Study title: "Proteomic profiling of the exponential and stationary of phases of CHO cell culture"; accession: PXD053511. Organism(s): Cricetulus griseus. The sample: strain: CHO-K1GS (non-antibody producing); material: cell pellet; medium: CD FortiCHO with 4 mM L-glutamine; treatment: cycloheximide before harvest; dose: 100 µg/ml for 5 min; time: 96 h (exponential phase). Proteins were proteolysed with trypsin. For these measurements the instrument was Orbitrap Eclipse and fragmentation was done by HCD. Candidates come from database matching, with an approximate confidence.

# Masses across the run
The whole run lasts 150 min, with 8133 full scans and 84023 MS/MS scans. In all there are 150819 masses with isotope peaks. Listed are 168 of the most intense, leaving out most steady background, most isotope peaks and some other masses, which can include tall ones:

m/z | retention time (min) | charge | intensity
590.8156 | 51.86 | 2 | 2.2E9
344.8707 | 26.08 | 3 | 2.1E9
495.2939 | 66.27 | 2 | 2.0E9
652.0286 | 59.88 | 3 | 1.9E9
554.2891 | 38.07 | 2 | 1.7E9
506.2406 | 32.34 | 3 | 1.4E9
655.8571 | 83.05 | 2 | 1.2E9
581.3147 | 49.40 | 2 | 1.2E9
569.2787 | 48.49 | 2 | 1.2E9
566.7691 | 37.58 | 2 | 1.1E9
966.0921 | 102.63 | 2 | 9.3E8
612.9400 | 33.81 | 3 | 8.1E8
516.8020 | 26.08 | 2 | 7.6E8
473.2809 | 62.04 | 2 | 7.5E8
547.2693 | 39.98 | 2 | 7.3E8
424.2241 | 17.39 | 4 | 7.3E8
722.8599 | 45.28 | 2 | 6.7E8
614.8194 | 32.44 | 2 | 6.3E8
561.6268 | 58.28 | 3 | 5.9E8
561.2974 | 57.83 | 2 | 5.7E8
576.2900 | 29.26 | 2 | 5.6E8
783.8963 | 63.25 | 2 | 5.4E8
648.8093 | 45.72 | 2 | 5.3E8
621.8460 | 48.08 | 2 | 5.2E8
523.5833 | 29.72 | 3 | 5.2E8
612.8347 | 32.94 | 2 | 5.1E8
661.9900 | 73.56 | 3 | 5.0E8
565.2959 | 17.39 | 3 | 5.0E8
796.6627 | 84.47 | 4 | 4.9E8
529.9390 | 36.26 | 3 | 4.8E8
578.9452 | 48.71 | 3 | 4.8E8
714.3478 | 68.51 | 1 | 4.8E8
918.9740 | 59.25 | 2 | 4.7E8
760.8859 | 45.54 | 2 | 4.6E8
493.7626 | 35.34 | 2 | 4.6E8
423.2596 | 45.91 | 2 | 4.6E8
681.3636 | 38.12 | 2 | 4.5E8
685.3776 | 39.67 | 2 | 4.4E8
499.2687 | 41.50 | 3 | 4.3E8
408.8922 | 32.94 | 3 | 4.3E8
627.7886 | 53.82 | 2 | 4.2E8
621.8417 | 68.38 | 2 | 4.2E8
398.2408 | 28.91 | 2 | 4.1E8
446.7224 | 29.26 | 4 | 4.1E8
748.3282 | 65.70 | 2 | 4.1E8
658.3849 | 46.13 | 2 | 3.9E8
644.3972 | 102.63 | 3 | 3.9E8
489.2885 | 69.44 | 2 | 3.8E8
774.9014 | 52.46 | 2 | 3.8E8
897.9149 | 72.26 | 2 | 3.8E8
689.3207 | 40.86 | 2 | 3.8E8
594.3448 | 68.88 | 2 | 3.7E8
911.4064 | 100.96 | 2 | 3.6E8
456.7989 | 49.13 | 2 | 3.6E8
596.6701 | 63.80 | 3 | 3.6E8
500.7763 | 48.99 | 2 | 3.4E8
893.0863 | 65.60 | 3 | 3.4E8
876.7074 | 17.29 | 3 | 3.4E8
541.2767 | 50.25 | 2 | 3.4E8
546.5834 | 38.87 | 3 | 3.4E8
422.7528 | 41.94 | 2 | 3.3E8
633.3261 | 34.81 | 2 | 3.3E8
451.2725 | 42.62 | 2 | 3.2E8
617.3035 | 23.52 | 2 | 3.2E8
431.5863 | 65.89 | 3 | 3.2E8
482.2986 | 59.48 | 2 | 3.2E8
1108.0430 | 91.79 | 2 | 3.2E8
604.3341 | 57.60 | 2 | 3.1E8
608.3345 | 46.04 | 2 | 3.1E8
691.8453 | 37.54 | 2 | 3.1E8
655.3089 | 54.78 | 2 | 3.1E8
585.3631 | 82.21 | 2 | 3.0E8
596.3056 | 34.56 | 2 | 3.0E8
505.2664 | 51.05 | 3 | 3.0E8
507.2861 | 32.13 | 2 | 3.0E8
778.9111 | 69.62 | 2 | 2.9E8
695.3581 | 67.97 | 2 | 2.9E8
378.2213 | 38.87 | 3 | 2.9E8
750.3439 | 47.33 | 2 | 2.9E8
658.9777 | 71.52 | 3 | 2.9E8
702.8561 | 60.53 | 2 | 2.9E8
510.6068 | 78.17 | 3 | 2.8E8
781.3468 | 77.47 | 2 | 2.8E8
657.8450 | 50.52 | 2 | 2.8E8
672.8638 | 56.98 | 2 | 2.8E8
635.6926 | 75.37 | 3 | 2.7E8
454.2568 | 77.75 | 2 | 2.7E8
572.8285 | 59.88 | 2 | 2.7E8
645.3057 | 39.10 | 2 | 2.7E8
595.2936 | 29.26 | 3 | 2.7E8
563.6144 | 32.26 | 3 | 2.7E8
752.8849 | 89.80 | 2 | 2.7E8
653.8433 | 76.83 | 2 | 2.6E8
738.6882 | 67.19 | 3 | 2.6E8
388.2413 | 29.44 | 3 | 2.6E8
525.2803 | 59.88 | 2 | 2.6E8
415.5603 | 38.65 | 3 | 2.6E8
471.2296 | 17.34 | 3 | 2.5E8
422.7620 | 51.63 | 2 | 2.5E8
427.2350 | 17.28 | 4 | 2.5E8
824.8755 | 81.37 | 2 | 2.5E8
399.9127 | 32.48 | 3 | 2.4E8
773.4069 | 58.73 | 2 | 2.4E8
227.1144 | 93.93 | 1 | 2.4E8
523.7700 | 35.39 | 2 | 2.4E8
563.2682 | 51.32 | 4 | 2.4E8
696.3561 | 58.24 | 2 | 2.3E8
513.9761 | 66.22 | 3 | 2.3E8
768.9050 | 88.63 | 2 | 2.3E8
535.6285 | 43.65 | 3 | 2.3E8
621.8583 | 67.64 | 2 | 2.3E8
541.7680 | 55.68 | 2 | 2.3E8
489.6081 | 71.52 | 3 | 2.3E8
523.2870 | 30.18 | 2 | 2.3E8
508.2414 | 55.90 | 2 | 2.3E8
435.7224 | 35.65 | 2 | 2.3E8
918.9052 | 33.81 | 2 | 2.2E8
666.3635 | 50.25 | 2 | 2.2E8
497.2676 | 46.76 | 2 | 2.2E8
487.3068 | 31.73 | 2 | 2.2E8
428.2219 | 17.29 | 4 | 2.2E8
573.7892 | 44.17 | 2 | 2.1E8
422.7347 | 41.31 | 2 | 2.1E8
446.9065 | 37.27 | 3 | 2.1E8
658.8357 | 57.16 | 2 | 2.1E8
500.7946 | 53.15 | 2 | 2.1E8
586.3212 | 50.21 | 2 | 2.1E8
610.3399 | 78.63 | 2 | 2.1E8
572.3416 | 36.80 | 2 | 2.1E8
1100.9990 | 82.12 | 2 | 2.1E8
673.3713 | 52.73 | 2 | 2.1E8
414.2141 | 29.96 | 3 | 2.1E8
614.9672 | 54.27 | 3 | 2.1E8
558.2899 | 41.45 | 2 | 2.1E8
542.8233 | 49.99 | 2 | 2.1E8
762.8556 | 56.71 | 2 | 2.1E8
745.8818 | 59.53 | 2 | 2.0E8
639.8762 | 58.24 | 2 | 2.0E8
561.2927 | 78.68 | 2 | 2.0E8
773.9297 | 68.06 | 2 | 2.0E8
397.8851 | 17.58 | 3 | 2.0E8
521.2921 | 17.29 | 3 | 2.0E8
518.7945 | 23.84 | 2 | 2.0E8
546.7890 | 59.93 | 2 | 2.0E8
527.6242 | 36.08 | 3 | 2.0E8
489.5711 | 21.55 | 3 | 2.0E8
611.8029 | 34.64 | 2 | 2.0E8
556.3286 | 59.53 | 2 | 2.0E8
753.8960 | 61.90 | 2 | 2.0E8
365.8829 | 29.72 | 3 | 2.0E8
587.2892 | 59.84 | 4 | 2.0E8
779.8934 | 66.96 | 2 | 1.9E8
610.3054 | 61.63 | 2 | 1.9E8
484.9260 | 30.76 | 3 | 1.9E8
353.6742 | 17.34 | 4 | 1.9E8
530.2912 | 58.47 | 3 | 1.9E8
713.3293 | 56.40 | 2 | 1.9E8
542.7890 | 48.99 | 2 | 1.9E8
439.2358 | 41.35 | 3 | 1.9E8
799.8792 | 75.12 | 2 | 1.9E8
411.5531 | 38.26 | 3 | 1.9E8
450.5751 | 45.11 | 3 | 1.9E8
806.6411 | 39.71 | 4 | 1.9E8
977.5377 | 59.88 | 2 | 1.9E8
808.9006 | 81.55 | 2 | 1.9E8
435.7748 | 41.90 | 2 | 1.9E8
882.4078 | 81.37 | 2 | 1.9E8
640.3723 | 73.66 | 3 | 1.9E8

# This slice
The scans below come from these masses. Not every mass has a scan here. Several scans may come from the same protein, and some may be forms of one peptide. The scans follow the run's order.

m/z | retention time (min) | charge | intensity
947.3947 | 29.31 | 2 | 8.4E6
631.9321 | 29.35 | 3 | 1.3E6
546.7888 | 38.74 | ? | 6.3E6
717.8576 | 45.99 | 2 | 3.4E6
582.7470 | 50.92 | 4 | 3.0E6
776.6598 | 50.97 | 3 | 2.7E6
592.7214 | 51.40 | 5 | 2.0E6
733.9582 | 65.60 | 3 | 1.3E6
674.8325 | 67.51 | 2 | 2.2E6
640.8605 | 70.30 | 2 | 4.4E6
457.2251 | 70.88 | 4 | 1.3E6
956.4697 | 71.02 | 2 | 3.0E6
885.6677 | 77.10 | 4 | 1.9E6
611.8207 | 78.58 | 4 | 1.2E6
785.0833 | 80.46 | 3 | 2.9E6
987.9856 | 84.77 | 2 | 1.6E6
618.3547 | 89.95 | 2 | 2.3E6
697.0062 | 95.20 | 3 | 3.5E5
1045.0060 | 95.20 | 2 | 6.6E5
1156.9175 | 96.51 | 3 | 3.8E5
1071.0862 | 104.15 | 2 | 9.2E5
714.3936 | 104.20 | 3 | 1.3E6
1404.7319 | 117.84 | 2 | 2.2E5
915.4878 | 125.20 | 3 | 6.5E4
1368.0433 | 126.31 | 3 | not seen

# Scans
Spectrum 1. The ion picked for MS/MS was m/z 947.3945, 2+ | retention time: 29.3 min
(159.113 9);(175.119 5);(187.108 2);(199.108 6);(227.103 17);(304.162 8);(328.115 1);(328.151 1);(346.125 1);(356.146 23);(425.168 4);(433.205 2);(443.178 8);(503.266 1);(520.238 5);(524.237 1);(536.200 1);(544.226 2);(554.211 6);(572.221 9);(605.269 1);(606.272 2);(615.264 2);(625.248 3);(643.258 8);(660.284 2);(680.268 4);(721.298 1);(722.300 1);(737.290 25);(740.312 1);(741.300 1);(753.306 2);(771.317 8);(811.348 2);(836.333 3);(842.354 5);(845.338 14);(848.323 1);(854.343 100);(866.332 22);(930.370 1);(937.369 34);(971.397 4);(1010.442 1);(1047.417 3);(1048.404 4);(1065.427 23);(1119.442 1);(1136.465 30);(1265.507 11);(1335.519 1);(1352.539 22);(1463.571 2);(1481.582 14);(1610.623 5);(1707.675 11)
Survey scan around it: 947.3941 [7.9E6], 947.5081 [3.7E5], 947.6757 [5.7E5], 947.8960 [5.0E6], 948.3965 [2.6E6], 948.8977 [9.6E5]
Fragment matches:
a2+: 159.113
y1+: 175.119
b2+: 187.108
int. PE-CO: 199.108
int. PE: 227.103
y2+: 304.162
int. EES-H2O: 328.115
int. EES: 346.125
int. PEE: 356.146
y3+: 433.205
int. PEES: 443.178
y4+: 520.238
b5-H2O+: 524.237
int. PEESE: 572.221
int. PEESEA: 643.258
y5+: 680.268
y6+: 737.290
b7-H2O+: 740.312
y13++: 741.300
b8-H2O+: 811.348
y15-H2O++: 845.338
y7-H2O+: 848.323
y15++: 854.343
y7+: 866.332
y8+: 937.369
b10-H2O+: 1010.442
y9-H2O+: 1047.417
y9-NH3+: 1048.404
y9+: 1065.427
y10-NH3+: 1119.442
y10+: 1136.465
y11+: 1265.507
y12-NH3+: 1335.519
y12+: 1352.539
y13-H2O+: 1463.571
y13+: 1481.582
y14+: 1610.623
y15+: 1707.675
Putative peptide: SVPEESEAQAEGC[Carbamidomethyl]SEER
Match probability: 99%
Protein: H/ACA ribonucleoprotein complex subunit 2 (Nhp2, G3H2E1)

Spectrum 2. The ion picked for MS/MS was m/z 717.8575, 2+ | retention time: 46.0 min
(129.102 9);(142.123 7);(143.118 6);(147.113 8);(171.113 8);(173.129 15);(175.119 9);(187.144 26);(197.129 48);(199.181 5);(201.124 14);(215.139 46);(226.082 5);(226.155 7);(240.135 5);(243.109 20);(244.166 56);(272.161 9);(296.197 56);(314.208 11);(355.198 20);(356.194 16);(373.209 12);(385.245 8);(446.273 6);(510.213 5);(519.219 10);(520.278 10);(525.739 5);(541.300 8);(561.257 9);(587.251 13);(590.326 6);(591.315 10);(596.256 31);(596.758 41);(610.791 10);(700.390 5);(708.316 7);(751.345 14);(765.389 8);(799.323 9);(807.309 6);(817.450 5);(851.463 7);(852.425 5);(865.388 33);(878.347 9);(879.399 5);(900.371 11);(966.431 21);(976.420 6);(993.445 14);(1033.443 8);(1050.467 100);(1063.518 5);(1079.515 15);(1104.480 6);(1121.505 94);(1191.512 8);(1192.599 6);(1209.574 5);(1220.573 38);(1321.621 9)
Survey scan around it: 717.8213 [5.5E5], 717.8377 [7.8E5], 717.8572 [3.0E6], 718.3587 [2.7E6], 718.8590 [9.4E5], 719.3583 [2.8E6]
Fragment matches:
y1-H2O+: 129.102
int. VA-CO: 143.118
y1+: 147.113
int. VA: 171.113
int. TV-CO: 173.129
a2+: 187.144
b2-H2O+: 197.129
int. TV: 201.124
b2+: 215.139
y2-H2O+: 226.155
int. QN: 243.109
y2+: 244.166
int. TVA: 272.161
b3-H2O+: 296.197
b3+: 314.208
y3-H2O+: 355.198
int. VAGQ: 356.194
y3+: 373.209
b4+: 385.245
y4+: 520.278
y9++: 525.739
y10++: 561.257
y5+: 591.315
y11++: 610.791
y6+: 751.345
y7+: 865.388
y8-NH3+: 976.420
y8+: 993.445
y9-NH3+: 1033.443
y9+: 1050.467
y10-NH3+: 1104.480
y10+: 1121.505
y11+: 1220.573
y12+: 1321.621
Putative peptide: ITVAGQNC[Carbamidomethyl]AFEPK
Match probability: 99%
Protein: Plexin-B2 (Plxnb2, A0A8C2MRK5)

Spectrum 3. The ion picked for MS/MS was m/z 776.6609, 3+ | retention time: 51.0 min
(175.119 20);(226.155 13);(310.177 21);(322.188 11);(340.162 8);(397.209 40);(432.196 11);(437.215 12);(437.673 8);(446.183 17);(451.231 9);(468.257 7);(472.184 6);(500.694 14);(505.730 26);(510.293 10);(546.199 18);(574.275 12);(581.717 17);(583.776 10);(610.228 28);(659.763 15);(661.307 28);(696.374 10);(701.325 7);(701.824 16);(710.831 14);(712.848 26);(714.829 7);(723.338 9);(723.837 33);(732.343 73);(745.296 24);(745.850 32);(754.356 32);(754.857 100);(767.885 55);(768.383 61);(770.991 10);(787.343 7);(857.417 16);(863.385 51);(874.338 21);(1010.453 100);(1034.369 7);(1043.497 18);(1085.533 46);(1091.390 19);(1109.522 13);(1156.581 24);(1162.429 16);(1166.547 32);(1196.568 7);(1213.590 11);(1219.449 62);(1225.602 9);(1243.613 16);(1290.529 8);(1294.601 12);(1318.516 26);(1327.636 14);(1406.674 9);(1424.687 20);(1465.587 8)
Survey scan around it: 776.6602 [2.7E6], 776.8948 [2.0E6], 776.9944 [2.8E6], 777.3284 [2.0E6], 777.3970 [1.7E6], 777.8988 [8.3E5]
Fragment matches:
y1+: 175.119
y7++: 432.196
y3+: 437.215
b7++: 437.673
b3+: 446.183
y8++: 505.730
b9++: 546.199
y4+: 574.275
b10++: 581.717
y10++: 583.776
b11++: 610.228
b12++: 659.763
y5+: 661.307
y6+: 732.343
b6+: 745.296
p-NH3+++: 770.991
y7+: 863.385
b7+: 874.338
y8+: 1010.453
b8+: 1034.369
b9+: 1091.390
y9+: 1109.522
b10+: 1162.429
y10+: 1166.547
b11+: 1219.449
a12+: 1290.529
y12+: 1294.601
b12+: 1318.516
b13+: 1465.587
Putative peptide: REC[Carbamidomethyl]PSDEC[Carbamidomethyl]GAGVFMASHFDR
Match probability: 99%
Protein: Ubiquitin-ribosomal protein eS31 fusion protein (Rps27a, A0A9J7EV49)
Probable co-eluting peptide: KPNQPYEWISYK, 2+, precursor 776.89. Ions: b2+ 226.155, y2+ 310.177, y3+ 397.209, b4+ 468.257, y4+ 510.293, y5+ 696.374, b7+ 857.417, b8+ 1043.497, y8+ 1085.533, b9+ 1156.581, y9+ 1213.590, b10+ 1243.613, y10+ 1327.636, b11+ 1406.674, y11+ 1424.687

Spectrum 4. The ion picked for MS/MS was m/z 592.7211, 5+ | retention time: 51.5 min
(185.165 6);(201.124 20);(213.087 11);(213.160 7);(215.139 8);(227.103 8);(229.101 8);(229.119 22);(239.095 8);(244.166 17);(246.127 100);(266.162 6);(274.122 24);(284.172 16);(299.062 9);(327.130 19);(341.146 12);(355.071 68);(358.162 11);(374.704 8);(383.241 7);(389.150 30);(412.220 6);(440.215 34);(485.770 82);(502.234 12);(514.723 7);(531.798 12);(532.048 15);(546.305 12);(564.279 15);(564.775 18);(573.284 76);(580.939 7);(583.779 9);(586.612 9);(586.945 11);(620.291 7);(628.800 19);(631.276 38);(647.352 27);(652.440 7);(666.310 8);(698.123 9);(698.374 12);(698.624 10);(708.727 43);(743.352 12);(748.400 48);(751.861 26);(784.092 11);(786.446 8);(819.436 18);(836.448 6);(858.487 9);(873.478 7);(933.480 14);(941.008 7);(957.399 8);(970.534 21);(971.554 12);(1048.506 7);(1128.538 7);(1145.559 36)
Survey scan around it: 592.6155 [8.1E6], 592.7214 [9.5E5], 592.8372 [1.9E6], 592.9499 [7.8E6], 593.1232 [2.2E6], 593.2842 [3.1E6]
Fragment matches:
y2+: 244.166
y6+: 652.440
y20+++: 708.727
y22+++: 784.092
y16++: 836.448
Putative peptide: GLPAGDVPEPVQKPHEGPGEMGKPVVIPK
Match probability: 45%
Competing matches: another sequence or form (55%)
Protein: Polypeptide N-acetylgalactosaminyltransferase (Galnt1, A0A8C2LQL7), if the peptide is right
Probable co-eluting peptide: C[Carbamidomethyl]IDLEPDNATTYVHK, 3+, precursor 592.62. Ions: b2+ 274.122, y2+ 284.172, y3+ 383.241, b3+ 389.150, b4+ 502.234, y4+ 546.305, b5+ 631.276, y5+ 647.352, y6+ 748.400, y7+ 819.436, y8+ 933.480, b8+ 957.399, y9+ 1048.506, y10+ 1145.559

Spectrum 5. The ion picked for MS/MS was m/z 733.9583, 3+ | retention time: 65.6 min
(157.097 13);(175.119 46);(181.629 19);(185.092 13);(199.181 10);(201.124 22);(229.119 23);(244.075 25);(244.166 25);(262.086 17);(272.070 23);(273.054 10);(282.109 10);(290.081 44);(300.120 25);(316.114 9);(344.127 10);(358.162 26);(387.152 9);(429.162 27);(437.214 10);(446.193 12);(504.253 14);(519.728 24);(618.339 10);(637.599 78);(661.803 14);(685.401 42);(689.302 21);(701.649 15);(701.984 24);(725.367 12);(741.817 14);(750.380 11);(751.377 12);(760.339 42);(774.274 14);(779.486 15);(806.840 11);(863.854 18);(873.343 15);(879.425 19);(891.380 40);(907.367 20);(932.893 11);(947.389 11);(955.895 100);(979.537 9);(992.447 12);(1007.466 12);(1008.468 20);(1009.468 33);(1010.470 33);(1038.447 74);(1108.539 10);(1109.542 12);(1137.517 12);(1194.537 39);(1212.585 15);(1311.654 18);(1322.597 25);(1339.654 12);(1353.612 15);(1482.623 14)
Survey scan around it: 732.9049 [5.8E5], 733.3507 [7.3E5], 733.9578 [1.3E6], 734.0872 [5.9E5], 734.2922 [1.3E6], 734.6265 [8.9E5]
Relative to scan 3, this peptide measures about 128.11 Da lighter. The peaks in common include scan 3's y1+ and y3+. Moved by the same mass, divided by the ion's charge: scan 3's y10+ to 1038.447 (y8+ here), y10++ to 519.728 (y8++ here).
Fragment matches:
int. GV: 157.097
y1+: 175.119
int. PS: 185.092
a2+: 262.086
b2-H2O+: 272.070
int. PSD-H2O: 282.109
b2+: 290.081
int. PSD: 300.120
int. PSDE: 429.162
y3+: 437.214
y7++: 446.193
y8++: 519.728
y17+++: 637.599
y12++: 661.803
y5+: 689.302
y13++: 741.817
y6+: 760.339
y15++: 863.854
y7+: 891.380
y16++: 907.367
y17-NH3++: 947.389
y17++: 955.895
y8+: 1038.447
y9+: 1137.517
y10+: 1194.537
y12+: 1322.597
y13+: 1482.623
Putative peptide: EC[Carbamidomethyl]PSDEC[Carbamidomethyl]GAGVFMAS[Formyl]HFDR
Match probability: 90%
Protein: Ubiquitin-ribosomal protein eS31 fusion protein (Rps27a, A0A9J7EV49)

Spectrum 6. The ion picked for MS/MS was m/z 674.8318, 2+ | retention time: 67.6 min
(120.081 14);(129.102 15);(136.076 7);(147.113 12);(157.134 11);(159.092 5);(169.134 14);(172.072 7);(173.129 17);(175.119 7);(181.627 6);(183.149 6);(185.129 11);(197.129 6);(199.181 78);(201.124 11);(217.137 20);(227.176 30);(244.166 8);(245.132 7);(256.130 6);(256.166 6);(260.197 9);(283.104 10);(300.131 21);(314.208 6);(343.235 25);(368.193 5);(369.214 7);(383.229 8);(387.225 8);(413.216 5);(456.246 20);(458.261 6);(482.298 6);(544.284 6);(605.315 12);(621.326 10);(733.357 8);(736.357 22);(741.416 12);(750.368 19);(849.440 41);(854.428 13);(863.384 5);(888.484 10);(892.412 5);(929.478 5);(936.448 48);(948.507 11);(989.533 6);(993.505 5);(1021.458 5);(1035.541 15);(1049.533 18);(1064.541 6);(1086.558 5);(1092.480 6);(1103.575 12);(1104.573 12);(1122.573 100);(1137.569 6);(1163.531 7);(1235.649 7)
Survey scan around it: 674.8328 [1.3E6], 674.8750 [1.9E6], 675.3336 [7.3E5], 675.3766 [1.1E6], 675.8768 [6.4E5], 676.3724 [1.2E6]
Fragment matches:
y1-H2O+: 129.102
imm Y: 136.076
y1+: 147.113
imm W: 159.092
b2+: 172.072
b3-NH3+: 283.104
b3+: 300.131
y3+: 343.235
b4+: 413.216
y4+: 458.261
y5+: 621.326
y6+: 750.368
y7+: 936.448
y8+: 1049.533
Putative peptide: GNQLWEYDPVK
Match probability: 99%
Protein: Polypeptide N-acetylgalactosaminyltransferase (Galnt1, A0A8C2LQL7)
Probable co-eluting peptide: IISSVIMTEDIK, 2+, precursor 674.88. Ions: b2+ 227.176, y2+ 260.197, b3+ 314.208, y5+ 605.315, y6+ 736.357, y7+ 849.440, y8+ 948.507, y9+ 1035.541, y10+ 1122.573

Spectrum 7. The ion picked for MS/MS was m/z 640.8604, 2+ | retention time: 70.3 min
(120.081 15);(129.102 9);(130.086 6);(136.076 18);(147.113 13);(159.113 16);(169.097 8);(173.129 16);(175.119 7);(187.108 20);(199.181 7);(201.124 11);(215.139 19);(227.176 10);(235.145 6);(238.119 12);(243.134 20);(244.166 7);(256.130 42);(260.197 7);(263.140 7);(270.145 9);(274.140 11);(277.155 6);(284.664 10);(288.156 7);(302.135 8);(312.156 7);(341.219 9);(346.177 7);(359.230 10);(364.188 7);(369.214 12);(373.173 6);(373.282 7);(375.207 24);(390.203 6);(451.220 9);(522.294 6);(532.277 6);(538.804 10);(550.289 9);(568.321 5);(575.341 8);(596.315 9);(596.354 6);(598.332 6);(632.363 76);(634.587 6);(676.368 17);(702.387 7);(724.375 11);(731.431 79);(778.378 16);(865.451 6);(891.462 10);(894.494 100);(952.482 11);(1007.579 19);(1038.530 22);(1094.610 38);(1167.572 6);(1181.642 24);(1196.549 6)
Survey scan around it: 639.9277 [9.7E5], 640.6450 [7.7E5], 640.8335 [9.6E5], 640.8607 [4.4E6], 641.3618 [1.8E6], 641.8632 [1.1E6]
Fragment matches:
y1-H2O+: 129.102
y1-NH3+: 130.086
imm Y: 136.076
y1+: 147.113
a2+: 159.113
b2-H2O+: 169.097
int. SL-CO: 173.129
b2+: 187.108
int. LL-CO: 199.181
int. SL: 201.124
int. LL: 227.176
int. YV-CO: 235.145
b3-H2O+: 256.130
y2+: 260.197
int. YV: 263.140
int. SSL-H2O: 270.145
b3+: 274.140
int. LY: 277.155
int. SSL: 288.156
int. SLY-H2O: 346.177
int. SLY: 364.188
b4-H2O+: 369.214
int. GSDL: 373.173
y3+: 373.282
int. SSLY: 451.220
a5+: 522.294
b5-H2O+: 532.277
y10-H2O++: 538.804
b5+: 550.289
y5+: 575.341
y6+: 632.363
y7+: 731.431
y8+: 894.494
y9+: 1007.579
y10+: 1094.610
y11+: 1181.642
Putative peptide: VSSLYVGSDLLK
Match probability: 99%
Protein: Plexin-B2 (Plxnb2, A0A8C2MRK5)
Probable co-eluting peptide: IEFLNEASVMK, 2+, precursor 640.83. Ions: b2+ 243.134, b3+ 390.203, y7+ 778.378, y8+ 891.462, y9+ 1038.530, y10+ 1167.572

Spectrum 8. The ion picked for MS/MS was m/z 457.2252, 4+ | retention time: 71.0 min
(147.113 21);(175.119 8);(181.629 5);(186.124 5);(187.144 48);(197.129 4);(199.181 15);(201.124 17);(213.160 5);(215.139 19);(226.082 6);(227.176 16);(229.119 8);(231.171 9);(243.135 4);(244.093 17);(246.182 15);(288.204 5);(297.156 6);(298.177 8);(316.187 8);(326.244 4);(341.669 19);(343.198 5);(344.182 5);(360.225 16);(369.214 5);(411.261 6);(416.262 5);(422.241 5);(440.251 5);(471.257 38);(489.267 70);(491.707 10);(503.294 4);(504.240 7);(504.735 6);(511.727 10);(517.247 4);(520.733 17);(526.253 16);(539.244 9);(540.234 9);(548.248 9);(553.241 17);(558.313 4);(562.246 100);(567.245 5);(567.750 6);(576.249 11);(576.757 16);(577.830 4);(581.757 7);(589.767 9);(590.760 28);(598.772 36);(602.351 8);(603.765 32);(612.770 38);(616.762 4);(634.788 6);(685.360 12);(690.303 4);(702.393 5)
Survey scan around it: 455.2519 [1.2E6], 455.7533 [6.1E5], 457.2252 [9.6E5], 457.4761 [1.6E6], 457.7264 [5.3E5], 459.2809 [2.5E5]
Fragment matches:
y1+: 147.113
a2+: 187.144
b2-H2O+: 197.129
b2+: 215.139
y2+: 246.182
b3-H2O+: 298.177
b3+: 316.187
y3-NH3+: 343.198
int. TLE: 344.182
y3+: 360.225
b4-H2O+: 411.261
y4-H2O+: 471.257
y4+: 489.267
b5+: 558.313
y10-H2O++: 576.249
y5+: 602.351
y11++: 634.788
y12-H2O++: 690.303
Putative peptide: TITLEVEPSDTIENVK, carrying a calcium ion in place of two protons (+37.947 Da) at an undetermined site
Match probability: 60%
Competing matches: TITIEVEPSDTIENVK, carrying a calcium ion in place of two protons (+37.947 Da) at an undetermined site (25%)
These differ only by I and L, which have the same mass.
Protein: Ubiquitin-ribosomal protein eS31 fusion protein (Rps27a, A0A9J7EV49)

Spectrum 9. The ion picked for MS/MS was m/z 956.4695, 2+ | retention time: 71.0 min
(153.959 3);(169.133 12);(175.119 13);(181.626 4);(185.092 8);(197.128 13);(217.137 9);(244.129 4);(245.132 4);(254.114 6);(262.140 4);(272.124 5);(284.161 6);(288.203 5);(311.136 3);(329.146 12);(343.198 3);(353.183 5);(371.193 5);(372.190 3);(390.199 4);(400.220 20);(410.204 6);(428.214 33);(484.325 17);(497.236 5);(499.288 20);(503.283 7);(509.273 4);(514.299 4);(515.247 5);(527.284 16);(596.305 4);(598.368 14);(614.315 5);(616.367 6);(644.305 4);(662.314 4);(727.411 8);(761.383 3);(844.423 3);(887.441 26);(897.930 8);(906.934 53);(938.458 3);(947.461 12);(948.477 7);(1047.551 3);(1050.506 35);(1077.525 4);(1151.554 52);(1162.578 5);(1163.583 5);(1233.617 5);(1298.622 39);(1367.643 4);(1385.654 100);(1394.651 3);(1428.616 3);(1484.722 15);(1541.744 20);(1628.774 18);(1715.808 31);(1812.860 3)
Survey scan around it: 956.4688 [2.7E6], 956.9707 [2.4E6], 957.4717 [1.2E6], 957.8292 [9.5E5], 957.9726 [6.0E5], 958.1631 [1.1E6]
Fragment matches:
a2+: 169.133
y1+: 175.119
int. PS: 185.092
b2+: 197.128
int. SGV: 244.129
int. PSS-H2O: 254.114
int. PSS: 272.124
b3+: 284.161
y2+: 288.203
int. PSSG: 329.146
a4+: 343.198
b4-H2O+: 353.183
b4+: 371.193
a5+: 400.220
b5-H2O+: 410.204
b5+: 428.214
y4+: 484.325
a6+: 499.288
b6-H2O+: 509.273
int. PSSGVS: 515.247
b6+: 527.284
b7-H2O+: 596.305
y5+: 598.368
b7+: 614.315
y6+: 727.411
b8+: 761.383
b9-H2O+: 844.423
y7+: 887.441
y16-H2O++: 897.930
y16++: 906.934
p-H2O++: 947.461
y8+: 1050.506
y9+: 1151.554
y10+: 1298.622
y11-H2O+: 1367.643
y11+: 1385.654
b13+: 1428.616
y12+: 1484.722
y13+: 1541.744
y14+: 1628.774
y15+: 1715.808
y16+: 1812.860
Putative peptide: VPSSGVSFTYC[Carbamidomethyl]ENPVLR
Match probability: 99%
Protein: Plexin-B2 (Plxnb2, A0A8C2MRK5)

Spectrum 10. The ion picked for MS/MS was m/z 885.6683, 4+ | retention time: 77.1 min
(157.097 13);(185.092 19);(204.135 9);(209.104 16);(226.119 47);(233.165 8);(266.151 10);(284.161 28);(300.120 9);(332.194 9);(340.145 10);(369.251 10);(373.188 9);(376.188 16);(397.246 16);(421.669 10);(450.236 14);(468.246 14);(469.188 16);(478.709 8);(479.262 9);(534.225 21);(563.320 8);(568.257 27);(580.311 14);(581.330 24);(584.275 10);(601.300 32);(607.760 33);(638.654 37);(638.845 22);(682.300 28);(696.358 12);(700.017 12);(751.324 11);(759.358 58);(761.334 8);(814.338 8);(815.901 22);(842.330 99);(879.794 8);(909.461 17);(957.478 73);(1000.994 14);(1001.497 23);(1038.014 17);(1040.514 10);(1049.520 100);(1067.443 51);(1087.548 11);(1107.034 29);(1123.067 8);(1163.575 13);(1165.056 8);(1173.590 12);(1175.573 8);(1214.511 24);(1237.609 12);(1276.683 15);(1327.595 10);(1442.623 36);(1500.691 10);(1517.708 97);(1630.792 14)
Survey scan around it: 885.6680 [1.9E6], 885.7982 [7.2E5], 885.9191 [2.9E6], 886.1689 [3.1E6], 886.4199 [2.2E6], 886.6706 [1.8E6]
Fragment matches:
int. PS-CO: 157.097
int. PS: 185.092
y2+: 204.135
b2+: 209.104
int. PQ: 226.119
int. PSV-H2O: 266.151
int. PSV: 284.161
int. DPS: 300.120
y3+: 332.194
b3+: 340.145
int. PQF: 373.188
int. FLD: 376.188
int. PSVI: 397.246
b7++: 421.669
int. PSPSV: 468.246
b4+: 469.188
y4+: 479.262
b9++: 534.225
b5+: 568.257
y5+: 580.311
int. PSPSVI: 581.330
int. PQFLD: 601.300
b10++: 607.760
y17+++: 638.654
b6+: 682.300
y19+++: 700.017
y13++: 759.358
b13-H2O++: 761.334
a7+: 814.338
y14++: 815.901
b7+: 842.330
y17++: 957.478
y18++: 1000.994
y18++ isotope: 1001.497
y19-H2O++: 1040.514
y19++: 1049.520
b9+: 1067.443
y20++: 1107.034
y21++: 1163.575
y10+: 1175.573
b10+: 1214.511
b11+: 1327.595
b12+: 1442.623
y13-NH3+: 1500.691
y13+: 1517.708
y14+: 1630.792
Putative peptide: AHMEVNC[Carbamidomethyl]PQFLDPSPSVIPMNHETEVTFQGK
Match probability: 99%
Protein: Plexin-B2 (Plxnb2, A0A8C2MRK5)

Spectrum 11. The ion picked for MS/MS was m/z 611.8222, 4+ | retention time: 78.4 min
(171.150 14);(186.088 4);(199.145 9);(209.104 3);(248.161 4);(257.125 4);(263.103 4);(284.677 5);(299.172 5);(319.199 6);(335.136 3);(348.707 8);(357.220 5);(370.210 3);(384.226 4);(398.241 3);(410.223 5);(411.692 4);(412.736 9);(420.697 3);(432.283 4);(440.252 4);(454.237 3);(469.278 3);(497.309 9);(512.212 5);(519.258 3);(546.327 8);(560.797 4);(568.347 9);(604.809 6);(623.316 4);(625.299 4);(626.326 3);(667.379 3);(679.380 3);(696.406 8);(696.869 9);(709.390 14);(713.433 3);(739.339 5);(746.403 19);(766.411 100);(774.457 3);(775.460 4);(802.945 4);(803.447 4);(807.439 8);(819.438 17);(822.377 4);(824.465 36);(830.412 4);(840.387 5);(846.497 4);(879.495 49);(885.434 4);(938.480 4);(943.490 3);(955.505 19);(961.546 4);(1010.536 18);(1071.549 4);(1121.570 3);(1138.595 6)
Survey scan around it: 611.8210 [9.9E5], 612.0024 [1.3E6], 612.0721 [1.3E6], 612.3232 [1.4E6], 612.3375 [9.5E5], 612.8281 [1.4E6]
Fragment matches:
b2+: 209.104
b8-H2O++: 411.692
b8++: 420.697
b5+: 512.212
y9++: 604.809
b6+: 625.299
y11++: 696.869
b7+: 739.339
y12++: 746.403
y13++: 802.945
y13++ isotope: 803.447
b8-H2O+: 822.377
y6+: 830.412
b8+: 840.387
y7+: 943.490
y8+: 1071.549
Putative peptide: AHTDSLNTLVALHQLYQYTQK
Match probability: 99%
Protein: Plexin-B2 (Plxnb2, A0A8C2MRK5)
Probable co-eluting peptide: VVGQLAQQMIGYNLATK, 3+, precursor 612.00. Ions: b2+ 199.145, y2+ 248.161, y3+ 319.199, b4+ 384.226, y4+ 432.283, b5+ 497.309, y5+ 546.327, b6+ 568.347, b7+ 696.406, y6+ 709.390, y7+ 766.411, b8+ 824.465, y8+ 879.495, b9+ 955.505, y9+ 1010.536, y10+ 1138.595

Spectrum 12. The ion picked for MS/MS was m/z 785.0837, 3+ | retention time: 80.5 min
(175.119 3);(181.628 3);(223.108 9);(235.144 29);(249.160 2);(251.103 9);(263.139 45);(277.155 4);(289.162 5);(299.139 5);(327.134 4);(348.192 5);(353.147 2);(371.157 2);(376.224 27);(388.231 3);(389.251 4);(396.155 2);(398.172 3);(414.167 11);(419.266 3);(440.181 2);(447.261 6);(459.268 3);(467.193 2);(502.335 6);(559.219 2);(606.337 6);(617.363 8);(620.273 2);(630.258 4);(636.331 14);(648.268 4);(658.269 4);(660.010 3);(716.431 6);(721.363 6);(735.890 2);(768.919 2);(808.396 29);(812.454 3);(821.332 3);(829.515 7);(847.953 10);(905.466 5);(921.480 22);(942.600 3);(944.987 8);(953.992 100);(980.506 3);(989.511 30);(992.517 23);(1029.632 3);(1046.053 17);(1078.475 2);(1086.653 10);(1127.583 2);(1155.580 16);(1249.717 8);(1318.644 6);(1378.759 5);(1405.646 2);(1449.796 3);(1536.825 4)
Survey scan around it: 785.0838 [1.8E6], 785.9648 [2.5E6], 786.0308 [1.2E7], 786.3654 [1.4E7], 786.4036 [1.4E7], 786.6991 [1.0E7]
Fragment matches:
a2+: 235.144
int. YL-CO: 249.160
b2+: 263.139
int. YL: 277.155
int. YLA: 348.192
int. PDGT: 371.157
b3+: 376.224
y3+: 389.251
a4+: 419.266
b4+: 447.261
y4+: 502.335
y5+: 617.363
y19+++: 660.010
y6+: 716.431
y14++: 768.919
y7+: 829.515
y16++: 847.953
y17++: 905.466
y8+: 942.600
y18-H2O++: 944.987
y18++: 953.992
y19-H2O++: 980.506
y19++: 989.511
y9+: 1029.632
y20++: 1046.053
y10+: 1086.653
y21++: 1127.583
y11+: 1249.717
y12+: 1378.759
y13+: 1449.796
y14+: 1536.825
Putative peptide: VYLAPDGTSAEYGSILVDINKK
Match probability: 99%
Protein: Plexin-B2 (Plxnb2, A0A8C2MRK5)
Probable co-eluting peptide: SYYYAISDFAVGGR, 2+, precursor 784.88. Ions: y1+ 175.119, b2+ 251.103, y3+ 289.162, y4+ 388.231, b3+ 414.167, y5+ 459.268, y6+ 606.337, b5+ 648.268, y7+ 721.363, y8+ 808.396, y9+ 921.480, y10+ 992.517, y11+ 1155.580, y12+ 1318.644

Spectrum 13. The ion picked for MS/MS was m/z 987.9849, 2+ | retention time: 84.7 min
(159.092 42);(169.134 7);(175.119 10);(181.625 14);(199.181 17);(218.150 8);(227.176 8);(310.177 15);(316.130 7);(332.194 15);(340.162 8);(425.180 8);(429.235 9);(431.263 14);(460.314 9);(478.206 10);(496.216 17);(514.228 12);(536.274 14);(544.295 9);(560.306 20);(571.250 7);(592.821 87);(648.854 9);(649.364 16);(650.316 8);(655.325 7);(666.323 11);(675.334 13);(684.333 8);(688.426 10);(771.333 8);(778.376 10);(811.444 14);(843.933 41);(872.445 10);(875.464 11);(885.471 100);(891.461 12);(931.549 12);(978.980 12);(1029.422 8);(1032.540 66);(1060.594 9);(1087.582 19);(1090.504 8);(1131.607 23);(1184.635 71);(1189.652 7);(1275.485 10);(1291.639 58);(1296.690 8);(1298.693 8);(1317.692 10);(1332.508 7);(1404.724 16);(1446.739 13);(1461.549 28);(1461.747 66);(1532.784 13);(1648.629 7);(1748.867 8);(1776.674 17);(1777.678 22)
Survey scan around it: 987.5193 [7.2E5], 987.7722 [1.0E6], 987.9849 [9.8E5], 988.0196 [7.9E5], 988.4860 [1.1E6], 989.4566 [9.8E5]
Fragment matches:
y2+: 218.150
y3+: 332.194
b6-H2O+: 425.180
y4+: 431.263
b7-H2O+: 496.216
b7+: 514.228
y5+: 560.306
b8+: 571.250
b9-H2O+: 666.323
y6+: 675.334
b9+: 684.333
y16++: 843.933
y17++: 872.445
y8+: 885.471
p-H2O++: 978.980
y9+: 1032.540
b12+: 1090.504
y10+: 1131.607
y11+: 1291.639
y12+: 1404.724
y13+: 1461.747
y14+: 1532.784
Putative peptide: SSGGPGAGLC[Carbamidomethyl]VFPLDEVNAK
Match probability: 99%
Protein: Plexin-B2 (Plxnb2, A0A8C2MRK5)
Probable co-eluting peptide: KPEDWDEEMDGEWEPPVIQNPEYK, 3+, precursor 987.44. Ions: y2+ 310.177, y4+ 536.274, y5+ 650.316, b6+ 771.333, y6+ 778.376, y7+ 891.461, b8+ 1029.422, y9+ 1087.582, y10+ 1184.635, b10+ 1275.485, b11+ 1332.508, b12+ 1461.549, b14+ 1776.674

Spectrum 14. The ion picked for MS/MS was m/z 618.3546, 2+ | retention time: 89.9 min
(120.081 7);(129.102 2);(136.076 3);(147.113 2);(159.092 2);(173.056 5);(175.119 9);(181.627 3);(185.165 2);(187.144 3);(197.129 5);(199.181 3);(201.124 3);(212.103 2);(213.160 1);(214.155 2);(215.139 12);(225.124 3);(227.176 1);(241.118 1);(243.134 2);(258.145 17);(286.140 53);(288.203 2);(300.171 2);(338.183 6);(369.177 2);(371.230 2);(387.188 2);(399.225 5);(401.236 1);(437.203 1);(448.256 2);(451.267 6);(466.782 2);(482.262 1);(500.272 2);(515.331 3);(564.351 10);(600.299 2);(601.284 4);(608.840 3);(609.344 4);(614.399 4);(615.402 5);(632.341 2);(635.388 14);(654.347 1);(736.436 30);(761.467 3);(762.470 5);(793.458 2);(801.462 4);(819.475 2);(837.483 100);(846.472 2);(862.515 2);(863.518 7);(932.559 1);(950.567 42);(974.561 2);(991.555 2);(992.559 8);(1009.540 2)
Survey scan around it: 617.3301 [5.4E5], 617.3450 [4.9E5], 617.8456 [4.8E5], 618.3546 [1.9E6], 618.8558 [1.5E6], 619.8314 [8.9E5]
Fragment matches:
imm Y: 136.076
b2+: 173.056
y1+: 175.119
int. IT-CO: 187.144
int. IT-H2O: 197.129
int. LI-CO: 199.181
int. IT: 215.139
int. LI: 227.176
a3+: 258.145
b3+: 286.140
y2+: 338.183
a4+: 371.230
b4+: 399.225
y3+: 451.267
y8-H2O++: 466.782
b5-H2O+: 482.262
b5+: 500.272
y4+: 564.351
p-H2O++: 609.344
y5+: 635.388
b7-H2O+: 654.347
y6+: 736.436
y7-H2O+: 819.475
y7+: 837.483
y8-H2O+: 932.559
y8+: 950.567
Putative peptide: DGLITTALLYR
Match probability: 99%
Protein: Plexin-B2 (Plxnb2, A0A8C2MRK5)

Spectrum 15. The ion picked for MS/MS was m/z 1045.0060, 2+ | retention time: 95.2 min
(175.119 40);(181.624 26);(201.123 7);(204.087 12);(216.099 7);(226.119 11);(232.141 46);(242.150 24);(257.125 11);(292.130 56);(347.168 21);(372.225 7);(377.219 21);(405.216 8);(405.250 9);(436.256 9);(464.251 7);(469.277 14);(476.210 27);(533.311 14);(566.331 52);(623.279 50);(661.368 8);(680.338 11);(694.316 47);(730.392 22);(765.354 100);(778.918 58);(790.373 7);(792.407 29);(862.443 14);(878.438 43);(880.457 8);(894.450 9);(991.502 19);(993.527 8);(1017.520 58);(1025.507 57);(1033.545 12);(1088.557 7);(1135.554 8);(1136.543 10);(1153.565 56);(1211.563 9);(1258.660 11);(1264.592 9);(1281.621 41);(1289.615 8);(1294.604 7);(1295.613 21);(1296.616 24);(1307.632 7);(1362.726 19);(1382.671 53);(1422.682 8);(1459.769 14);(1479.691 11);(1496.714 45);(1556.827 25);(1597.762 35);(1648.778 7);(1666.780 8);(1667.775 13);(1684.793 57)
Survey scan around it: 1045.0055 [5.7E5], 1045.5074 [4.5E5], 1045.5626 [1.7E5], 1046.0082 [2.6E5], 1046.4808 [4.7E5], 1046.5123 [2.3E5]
Fragment matches:
y1+: 175.119
int. LS: 201.123
int. TN: 216.099
y2+: 232.141
int. QQ: 257.125
b3+: 292.130
y3+: 347.168
a4+: 377.219
b4+: 405.216
y4+: 476.210
y5+: 623.279
y6+: 694.316
y7+: 765.354
b8-H2O+: 790.373
y8+: 878.438
y9+: 1025.507
y10-H2O+: 1135.554
y10-NH3+: 1136.543
y10+: 1153.565
b11+: 1211.563
y11-NH3+: 1264.592
y11+: 1281.621
b12-NH3+: 1307.632
y12+: 1382.671
y13-NH3+: 1479.691
y13+: 1496.714
y14+: 1597.762
y15-H2O+: 1666.780
y15-NH3+: 1667.775
y15+: 1684.793
Putative peptide: AGYLSTNTQQFIAAFEDGR
Match probability: 99%
Protein: Plexin-B2 (Plxnb2, A0A8C2MRK5)
Probable co-eluting peptide: LQPPPLQQMPQPPTQQQVTILQQPPPLQAMQQPPPQK, 4+, precursor 1044.81. Ions: b2+ 242.150, y3+ 372.225, b4+ 436.256, y4+ 469.277, b5+ 533.311, y5+ 566.331, b9+ 1033.545, b11+ 1258.660, y12+ 1362.726, y13+ 1459.769, y14+ 1556.827

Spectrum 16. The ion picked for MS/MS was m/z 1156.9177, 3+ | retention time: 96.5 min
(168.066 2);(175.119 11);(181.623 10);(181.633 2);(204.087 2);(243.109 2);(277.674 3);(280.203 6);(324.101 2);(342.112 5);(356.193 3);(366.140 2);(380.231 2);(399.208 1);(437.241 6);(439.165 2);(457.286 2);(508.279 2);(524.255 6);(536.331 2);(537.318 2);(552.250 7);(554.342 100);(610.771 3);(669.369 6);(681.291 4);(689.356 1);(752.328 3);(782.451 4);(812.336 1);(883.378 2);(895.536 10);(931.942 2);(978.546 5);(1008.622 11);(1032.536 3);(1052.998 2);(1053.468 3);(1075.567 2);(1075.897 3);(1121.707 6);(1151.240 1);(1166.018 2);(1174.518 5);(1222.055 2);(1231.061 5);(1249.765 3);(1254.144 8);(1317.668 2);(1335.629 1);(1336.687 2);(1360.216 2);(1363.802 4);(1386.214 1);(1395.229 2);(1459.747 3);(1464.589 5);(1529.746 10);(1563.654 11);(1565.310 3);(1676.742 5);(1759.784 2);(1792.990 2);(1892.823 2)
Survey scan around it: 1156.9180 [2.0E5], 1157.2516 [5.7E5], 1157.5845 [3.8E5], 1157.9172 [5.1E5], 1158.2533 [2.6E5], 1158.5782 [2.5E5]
Fragment matches:
y1+: 175.119
int. NQ: 243.109
y5++: 277.674
b3-H2O+: 324.101
b3+: 342.112
int. NQL: 356.193
int. PPGK: 380.231
int. PPIE: 437.241
b4+: 439.165
y4+: 457.286
int. PPIEA: 508.279
a5+: 524.255
y5-NH3+: 537.318
b5+: 552.250
y5+: 554.342
y6+: 669.369
b6+: 681.291
b7+: 752.328
y7+: 782.451
y8+: 895.536
y9+: 1008.622
b19++: 1053.468
y29+++: 1075.567
y29+++ isotope: 1075.897
y10+: 1121.707
p-NH3+++: 1151.240
b21++: 1174.518
b22-H2O++: 1222.055
b22++: 1231.061
y11+: 1249.765
b24-NH3++: 1335.629
y12+: 1363.802
y25-NH3++: 1386.214
b13+: 1464.589
b14+: 1563.654
b15+: 1676.742
b16-H2O+: 1759.784
y16+: 1792.990
b17+: 1892.823
Putative peptide: C[Pyro-carbamidomethyl]TPPIEASQC[Carbamidomethyl]HEAVLTDNVNQLLLLDPPGKR
Match probability: 70%
Competing matches: another sequence or form (30%)
Protein: Plexin-B2 (Plxnb2, A0A8C2MRK5), if the peptide is right

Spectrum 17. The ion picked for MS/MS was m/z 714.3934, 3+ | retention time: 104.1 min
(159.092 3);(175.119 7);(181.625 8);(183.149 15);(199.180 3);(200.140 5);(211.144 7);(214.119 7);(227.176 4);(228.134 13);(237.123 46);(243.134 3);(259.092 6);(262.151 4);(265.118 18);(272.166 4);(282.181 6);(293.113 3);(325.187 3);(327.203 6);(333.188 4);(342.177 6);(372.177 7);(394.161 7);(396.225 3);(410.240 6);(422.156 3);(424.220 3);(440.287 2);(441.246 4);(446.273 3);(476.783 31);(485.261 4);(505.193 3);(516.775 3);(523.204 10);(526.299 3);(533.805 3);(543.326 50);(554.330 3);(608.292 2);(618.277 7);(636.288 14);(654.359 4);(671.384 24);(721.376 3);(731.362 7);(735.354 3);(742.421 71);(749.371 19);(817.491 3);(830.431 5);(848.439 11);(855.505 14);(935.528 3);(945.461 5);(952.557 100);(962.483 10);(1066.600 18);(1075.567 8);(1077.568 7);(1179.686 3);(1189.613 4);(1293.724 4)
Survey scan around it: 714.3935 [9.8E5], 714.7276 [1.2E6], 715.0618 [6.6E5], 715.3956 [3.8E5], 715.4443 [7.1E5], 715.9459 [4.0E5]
Fragment matches:
y1+: 175.119
int. PI-CO: 183.149
int. LL-CO: 199.180
int. NL-CO: 200.140
int. PI: 211.144
int. VN: 214.119
int. LL: 227.176
int. NL: 228.134
a2+: 237.123
int. EL: 243.134
int. EE: 259.092
y2+: 262.151
b2+: 265.118
y5++: 272.166
int. PIA: 282.181
int. YE: 293.113
int. LNP: 325.187
int. LVN: 327.203
y3+: 333.188
int. NLN: 342.177
int. EEL: 372.177
b3+: 394.161
int. NPIA: 396.225
int. PIAQ: 410.240
int. YEE: 422.156
int. LLVN: 440.287
int. VNLN: 441.246
y4+: 446.273
y9++: 476.783
int. EELL: 485.261
b4-H2O+: 505.193
b4+: 523.204
y5-NH3+: 526.299
y10++: 533.805
y5+: 543.326
a5+: 608.292
b5-H2O+: 618.277
b5+: 636.288
y6-NH3+: 654.359
y6+: 671.384
a6+: 721.376
b6-H2O+: 731.362
y7+: 742.421
b6+: 749.371
b7-H2O+: 830.431
b7+: 848.439
y8+: 855.505
y9-NH3+: 935.528
b8-NH3+: 945.461
y9+: 952.557
b8+: 962.483
y10+: 1066.600
b9+: 1075.567
y11+: 1179.686
b10+: 1189.613
y12+: 1293.724
Putative peptide: TYEELLVNLNPIAQPLASR
Match probability: 99%
Protein: H/ACA ribonucleoprotein complex subunit 2 (Nhp2, G3H2E1)

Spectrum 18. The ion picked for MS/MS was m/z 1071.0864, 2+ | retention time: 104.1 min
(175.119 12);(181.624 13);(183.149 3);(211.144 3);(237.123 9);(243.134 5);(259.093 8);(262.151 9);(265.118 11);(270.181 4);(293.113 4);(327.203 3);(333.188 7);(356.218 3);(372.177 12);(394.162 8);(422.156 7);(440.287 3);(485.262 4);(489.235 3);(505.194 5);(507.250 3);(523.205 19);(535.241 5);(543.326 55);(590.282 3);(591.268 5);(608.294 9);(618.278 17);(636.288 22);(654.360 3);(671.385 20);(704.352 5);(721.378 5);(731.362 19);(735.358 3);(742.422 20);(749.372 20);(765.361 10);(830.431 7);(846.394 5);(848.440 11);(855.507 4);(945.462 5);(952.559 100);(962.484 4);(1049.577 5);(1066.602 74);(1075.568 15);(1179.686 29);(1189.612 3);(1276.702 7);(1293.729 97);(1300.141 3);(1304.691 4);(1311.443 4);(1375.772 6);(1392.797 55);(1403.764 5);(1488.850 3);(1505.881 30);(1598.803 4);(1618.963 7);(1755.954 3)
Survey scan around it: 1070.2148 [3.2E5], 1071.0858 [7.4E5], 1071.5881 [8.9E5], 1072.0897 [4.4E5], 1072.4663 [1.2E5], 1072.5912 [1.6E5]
The same neutral mass as scan 17, in a different charge state and at about the same time. The peaks in common include scan 17's y5+, y6+, y7+, y8+, y9+, y10+, y11+ and y12+.
Fragment matches:
y1+: 175.119
int. PI-CO: 183.149
int. PI: 211.144
a2+: 237.123
int. EL: 243.134
int. EE: 259.093
y2+: 262.151
b2+: 265.118
int. YE: 293.113
int. LVN: 327.203
y3+: 333.188
int. ELL: 356.218
int. EEL: 372.177
b3+: 394.162
int. YEE: 422.156
int. LLVN: 440.287
int. EELL: 485.262
b4-H2O+: 505.194
b4+: 523.205
int. YEEL: 535.241
y5+: 543.326
a5+: 608.294
b5-H2O+: 618.278
b5+: 636.288
y6-NH3+: 654.360
y6+: 671.385
a6+: 721.378
b6-H2O+: 731.362
y7+: 742.422
b6+: 749.372
b7-H2O+: 830.431
b7+: 848.440
y8+: 855.507
b8-NH3+: 945.462
y9+: 952.559
b8+: 962.484
y10-NH3+: 1049.577
y10+: 1066.602
b9+: 1075.568
y11+: 1179.686
b10+: 1189.612
y12-NH3+: 1276.702
y12+: 1293.729
y13-NH3+: 1375.772
y13+: 1392.797
y14-NH3+: 1488.850
y14+: 1505.881
y15+: 1618.963
Putative peptide: TYEELLVNLNPIAQPLASR
Match probability: 99%
Protein: H/ACA ribonucleoprotein complex subunit 2 (Nhp2, G3H2E1)

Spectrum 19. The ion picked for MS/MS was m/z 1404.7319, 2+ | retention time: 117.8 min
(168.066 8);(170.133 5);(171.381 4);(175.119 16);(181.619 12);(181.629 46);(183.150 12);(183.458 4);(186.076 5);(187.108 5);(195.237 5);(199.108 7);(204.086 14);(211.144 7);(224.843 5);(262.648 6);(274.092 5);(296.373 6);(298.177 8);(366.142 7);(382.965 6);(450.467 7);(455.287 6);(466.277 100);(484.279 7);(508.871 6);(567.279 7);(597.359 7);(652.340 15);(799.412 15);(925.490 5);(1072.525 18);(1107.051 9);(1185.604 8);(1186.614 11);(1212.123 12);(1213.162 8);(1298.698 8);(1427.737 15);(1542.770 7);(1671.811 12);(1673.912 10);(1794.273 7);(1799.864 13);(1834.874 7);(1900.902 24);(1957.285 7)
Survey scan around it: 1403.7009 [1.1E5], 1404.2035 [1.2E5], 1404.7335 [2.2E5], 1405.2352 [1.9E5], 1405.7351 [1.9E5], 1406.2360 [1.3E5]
Fragment matches:
y1+: 175.119
int. PL-CO: 183.150
int. SV: 187.108
int. PT: 199.108
int. PL: 211.144
int. SPL: 298.177
y4+: 466.277
b5+: 484.279
b6+: 597.359
y6+: 652.340
y7+: 799.412
y9+: 1072.525
y10+: 1185.604
y10+ isotope: 1186.614
y11+: 1298.698
y12+: 1427.737
y13+: 1542.770
y14+: 1671.811
y15+: 1799.864
y16+: 1900.902
Putative peptide: LSVSPLPTLTQEDELLC[Carbamidomethyl]LFGEPPPR
Match probability: 99%
Protein: Plexin-B2 (Plxnb2, A0A8C2MRK5)

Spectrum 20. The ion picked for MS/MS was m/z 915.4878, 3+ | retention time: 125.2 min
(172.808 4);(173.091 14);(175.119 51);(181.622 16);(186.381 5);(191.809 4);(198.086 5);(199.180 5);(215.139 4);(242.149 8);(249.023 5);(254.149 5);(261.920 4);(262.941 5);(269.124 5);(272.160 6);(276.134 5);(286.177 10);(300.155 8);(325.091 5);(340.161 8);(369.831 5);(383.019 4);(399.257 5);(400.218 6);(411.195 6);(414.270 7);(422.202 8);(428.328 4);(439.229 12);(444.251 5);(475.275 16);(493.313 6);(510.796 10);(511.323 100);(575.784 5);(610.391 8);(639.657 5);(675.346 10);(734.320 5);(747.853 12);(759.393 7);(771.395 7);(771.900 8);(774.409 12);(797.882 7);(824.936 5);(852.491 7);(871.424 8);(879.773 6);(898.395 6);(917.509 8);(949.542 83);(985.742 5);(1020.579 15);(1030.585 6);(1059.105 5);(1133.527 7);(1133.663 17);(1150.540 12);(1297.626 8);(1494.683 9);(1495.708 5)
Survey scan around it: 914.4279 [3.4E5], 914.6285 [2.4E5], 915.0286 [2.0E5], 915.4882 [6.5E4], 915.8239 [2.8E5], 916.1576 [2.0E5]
Fragment matches:
int. TL: 215.139
int. LQ: 242.149
b3-H2O+: 254.149
int. PGN: 269.124
b3+: 272.160
int. QF: 276.134
int. APGN: 340.161
b4+: 400.218
y4+: 414.270
int. PGNAV: 439.229
y10++: 475.275
y11++: 510.796
y5+: 511.323
y6+: 610.391
b6+: 675.346
b7+: 774.409
y9+: 852.491
b8-H2O+: 871.424
y10+: 949.542
y11+: 1020.579
b10-NH3+: 1133.527
y12+: 1133.663
b10+: 1150.540
b11+: 1297.626
b13-H2O+: 1494.683
Putative peptide: GTLQQFVDNFFQSVLAPGNAVPPAVK
Match probability: 99%
Protein: Plexin-B2 (Plxnb2, A0A8C2MRK5)

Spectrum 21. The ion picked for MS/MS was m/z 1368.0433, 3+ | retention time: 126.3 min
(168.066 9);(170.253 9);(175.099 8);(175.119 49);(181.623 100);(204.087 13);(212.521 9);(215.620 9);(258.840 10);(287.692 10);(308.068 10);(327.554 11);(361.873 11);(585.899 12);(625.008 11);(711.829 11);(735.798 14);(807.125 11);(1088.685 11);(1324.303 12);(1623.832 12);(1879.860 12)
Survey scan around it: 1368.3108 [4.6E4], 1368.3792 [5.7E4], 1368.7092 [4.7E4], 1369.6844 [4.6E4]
Fragment matches: none made
Putative peptide: none found

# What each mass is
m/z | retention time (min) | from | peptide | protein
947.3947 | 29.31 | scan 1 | SVPEESEAQAEGC[Carbamidomethyl]SEER | Nhp2
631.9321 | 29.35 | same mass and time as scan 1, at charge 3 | SVPEESEAQAEGC[Carbamidomethyl]SEER | Nhp2
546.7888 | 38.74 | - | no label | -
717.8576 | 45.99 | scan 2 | ITVAGQNC[Carbamidomethyl]AFEPK | Plxnb2
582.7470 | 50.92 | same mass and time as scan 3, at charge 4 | REC[Carbamidomethyl]PSDEC[Carbamidomethyl]GAGVFMASHFDR | Rps27a
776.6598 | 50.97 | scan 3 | REC[Carbamidomethyl]PSDEC[Carbamidomethyl]GAGVFMASHFDR | Rps27a
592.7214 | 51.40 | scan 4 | GLPAGDVPEPVQKPHEGPGEMGKPVVIPK (only a guess) | Galnt1, if the peptide is right
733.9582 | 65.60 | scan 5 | EC[Carbamidomethyl]PSDEC[Carbamidomethyl]GAGVFMAS[Formyl]HFDR | Rps27a
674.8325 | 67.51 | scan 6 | GNQLWEYDPVK | Galnt1
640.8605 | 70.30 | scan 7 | VSSLYVGSDLLK | Plxnb2
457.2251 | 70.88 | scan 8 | TITLEVEPSDTIENVK with a calcium ion in place of two protons (+37.947 Da); the site is not settled (I or L uncertain) | Rps27a
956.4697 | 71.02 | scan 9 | VPSSGVSFTYC[Carbamidomethyl]ENPVLR | Plxnb2
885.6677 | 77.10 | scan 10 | AHMEVNC[Carbamidomethyl]PQFLDPSPSVIPMNHETEVTFQGK | Plxnb2
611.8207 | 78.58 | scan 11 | AHTDSLNTLVALHQLYQYTQK | Plxnb2
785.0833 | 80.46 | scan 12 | VYLAPDGTSAEYGSILVDINKK | Plxnb2
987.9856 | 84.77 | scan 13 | SSGGPGAGLC[Carbamidomethyl]VFPLDEVNAK | Plxnb2
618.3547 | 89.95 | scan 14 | DGLITTALLYR | Plxnb2
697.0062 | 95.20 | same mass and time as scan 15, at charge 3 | AGYLSTNTQQFIAAFEDGR | Plxnb2
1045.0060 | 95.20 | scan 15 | AGYLSTNTQQFIAAFEDGR | Plxnb2
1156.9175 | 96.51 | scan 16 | C[Pyro-carbamidomethyl]TPPIEASQC[Carbamidomethyl]HEAVLTDNVNQLLLLDPPGKR (uncertain) | Plxnb2, if the peptide is right
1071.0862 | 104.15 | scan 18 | TYEELLVNLNPIAQPLASR | Nhp2
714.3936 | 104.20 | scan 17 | TYEELLVNLNPIAQPLASR | Nhp2
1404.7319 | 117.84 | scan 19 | LSVSPLPTLTQEDELLC[Carbamidomethyl]LFGEPPPR | Plxnb2
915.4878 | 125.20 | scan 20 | GTLQQFVDNFFQSVLAPGNAVPPAVK | Plxnb2
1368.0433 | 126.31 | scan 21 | no label | -

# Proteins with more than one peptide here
- Scans 1, 17 and 18: 2 peptides of H/ACA ribonucleoprotein complex subunit 2 (Nhp2, G3H2E1). These scans cover residues 6-41 of its 153 residues.
- Scans 2, 7, 9, 10, 11, 12, 13, 14, 15, 19 and 20: 11 peptides of Plexin-B2 (Plxnb2, A0A8C2MRK5). These scans cover residues 208-226, 304-323, 379-389, 420-441, 541-565, 662-692, 699-710, 841-853, 973-989, 1633-1658 and 1783-1803 of its 1841 residues. Scan 16 may belong here too.
- Scans 3, 5 and 8: 3 peptides of Ubiquitin-ribosomal protein eS31 fusion protein (Rps27a, A0A9J7EV49). These scans cover residues 166-181 and 273-292 of its 310 residues.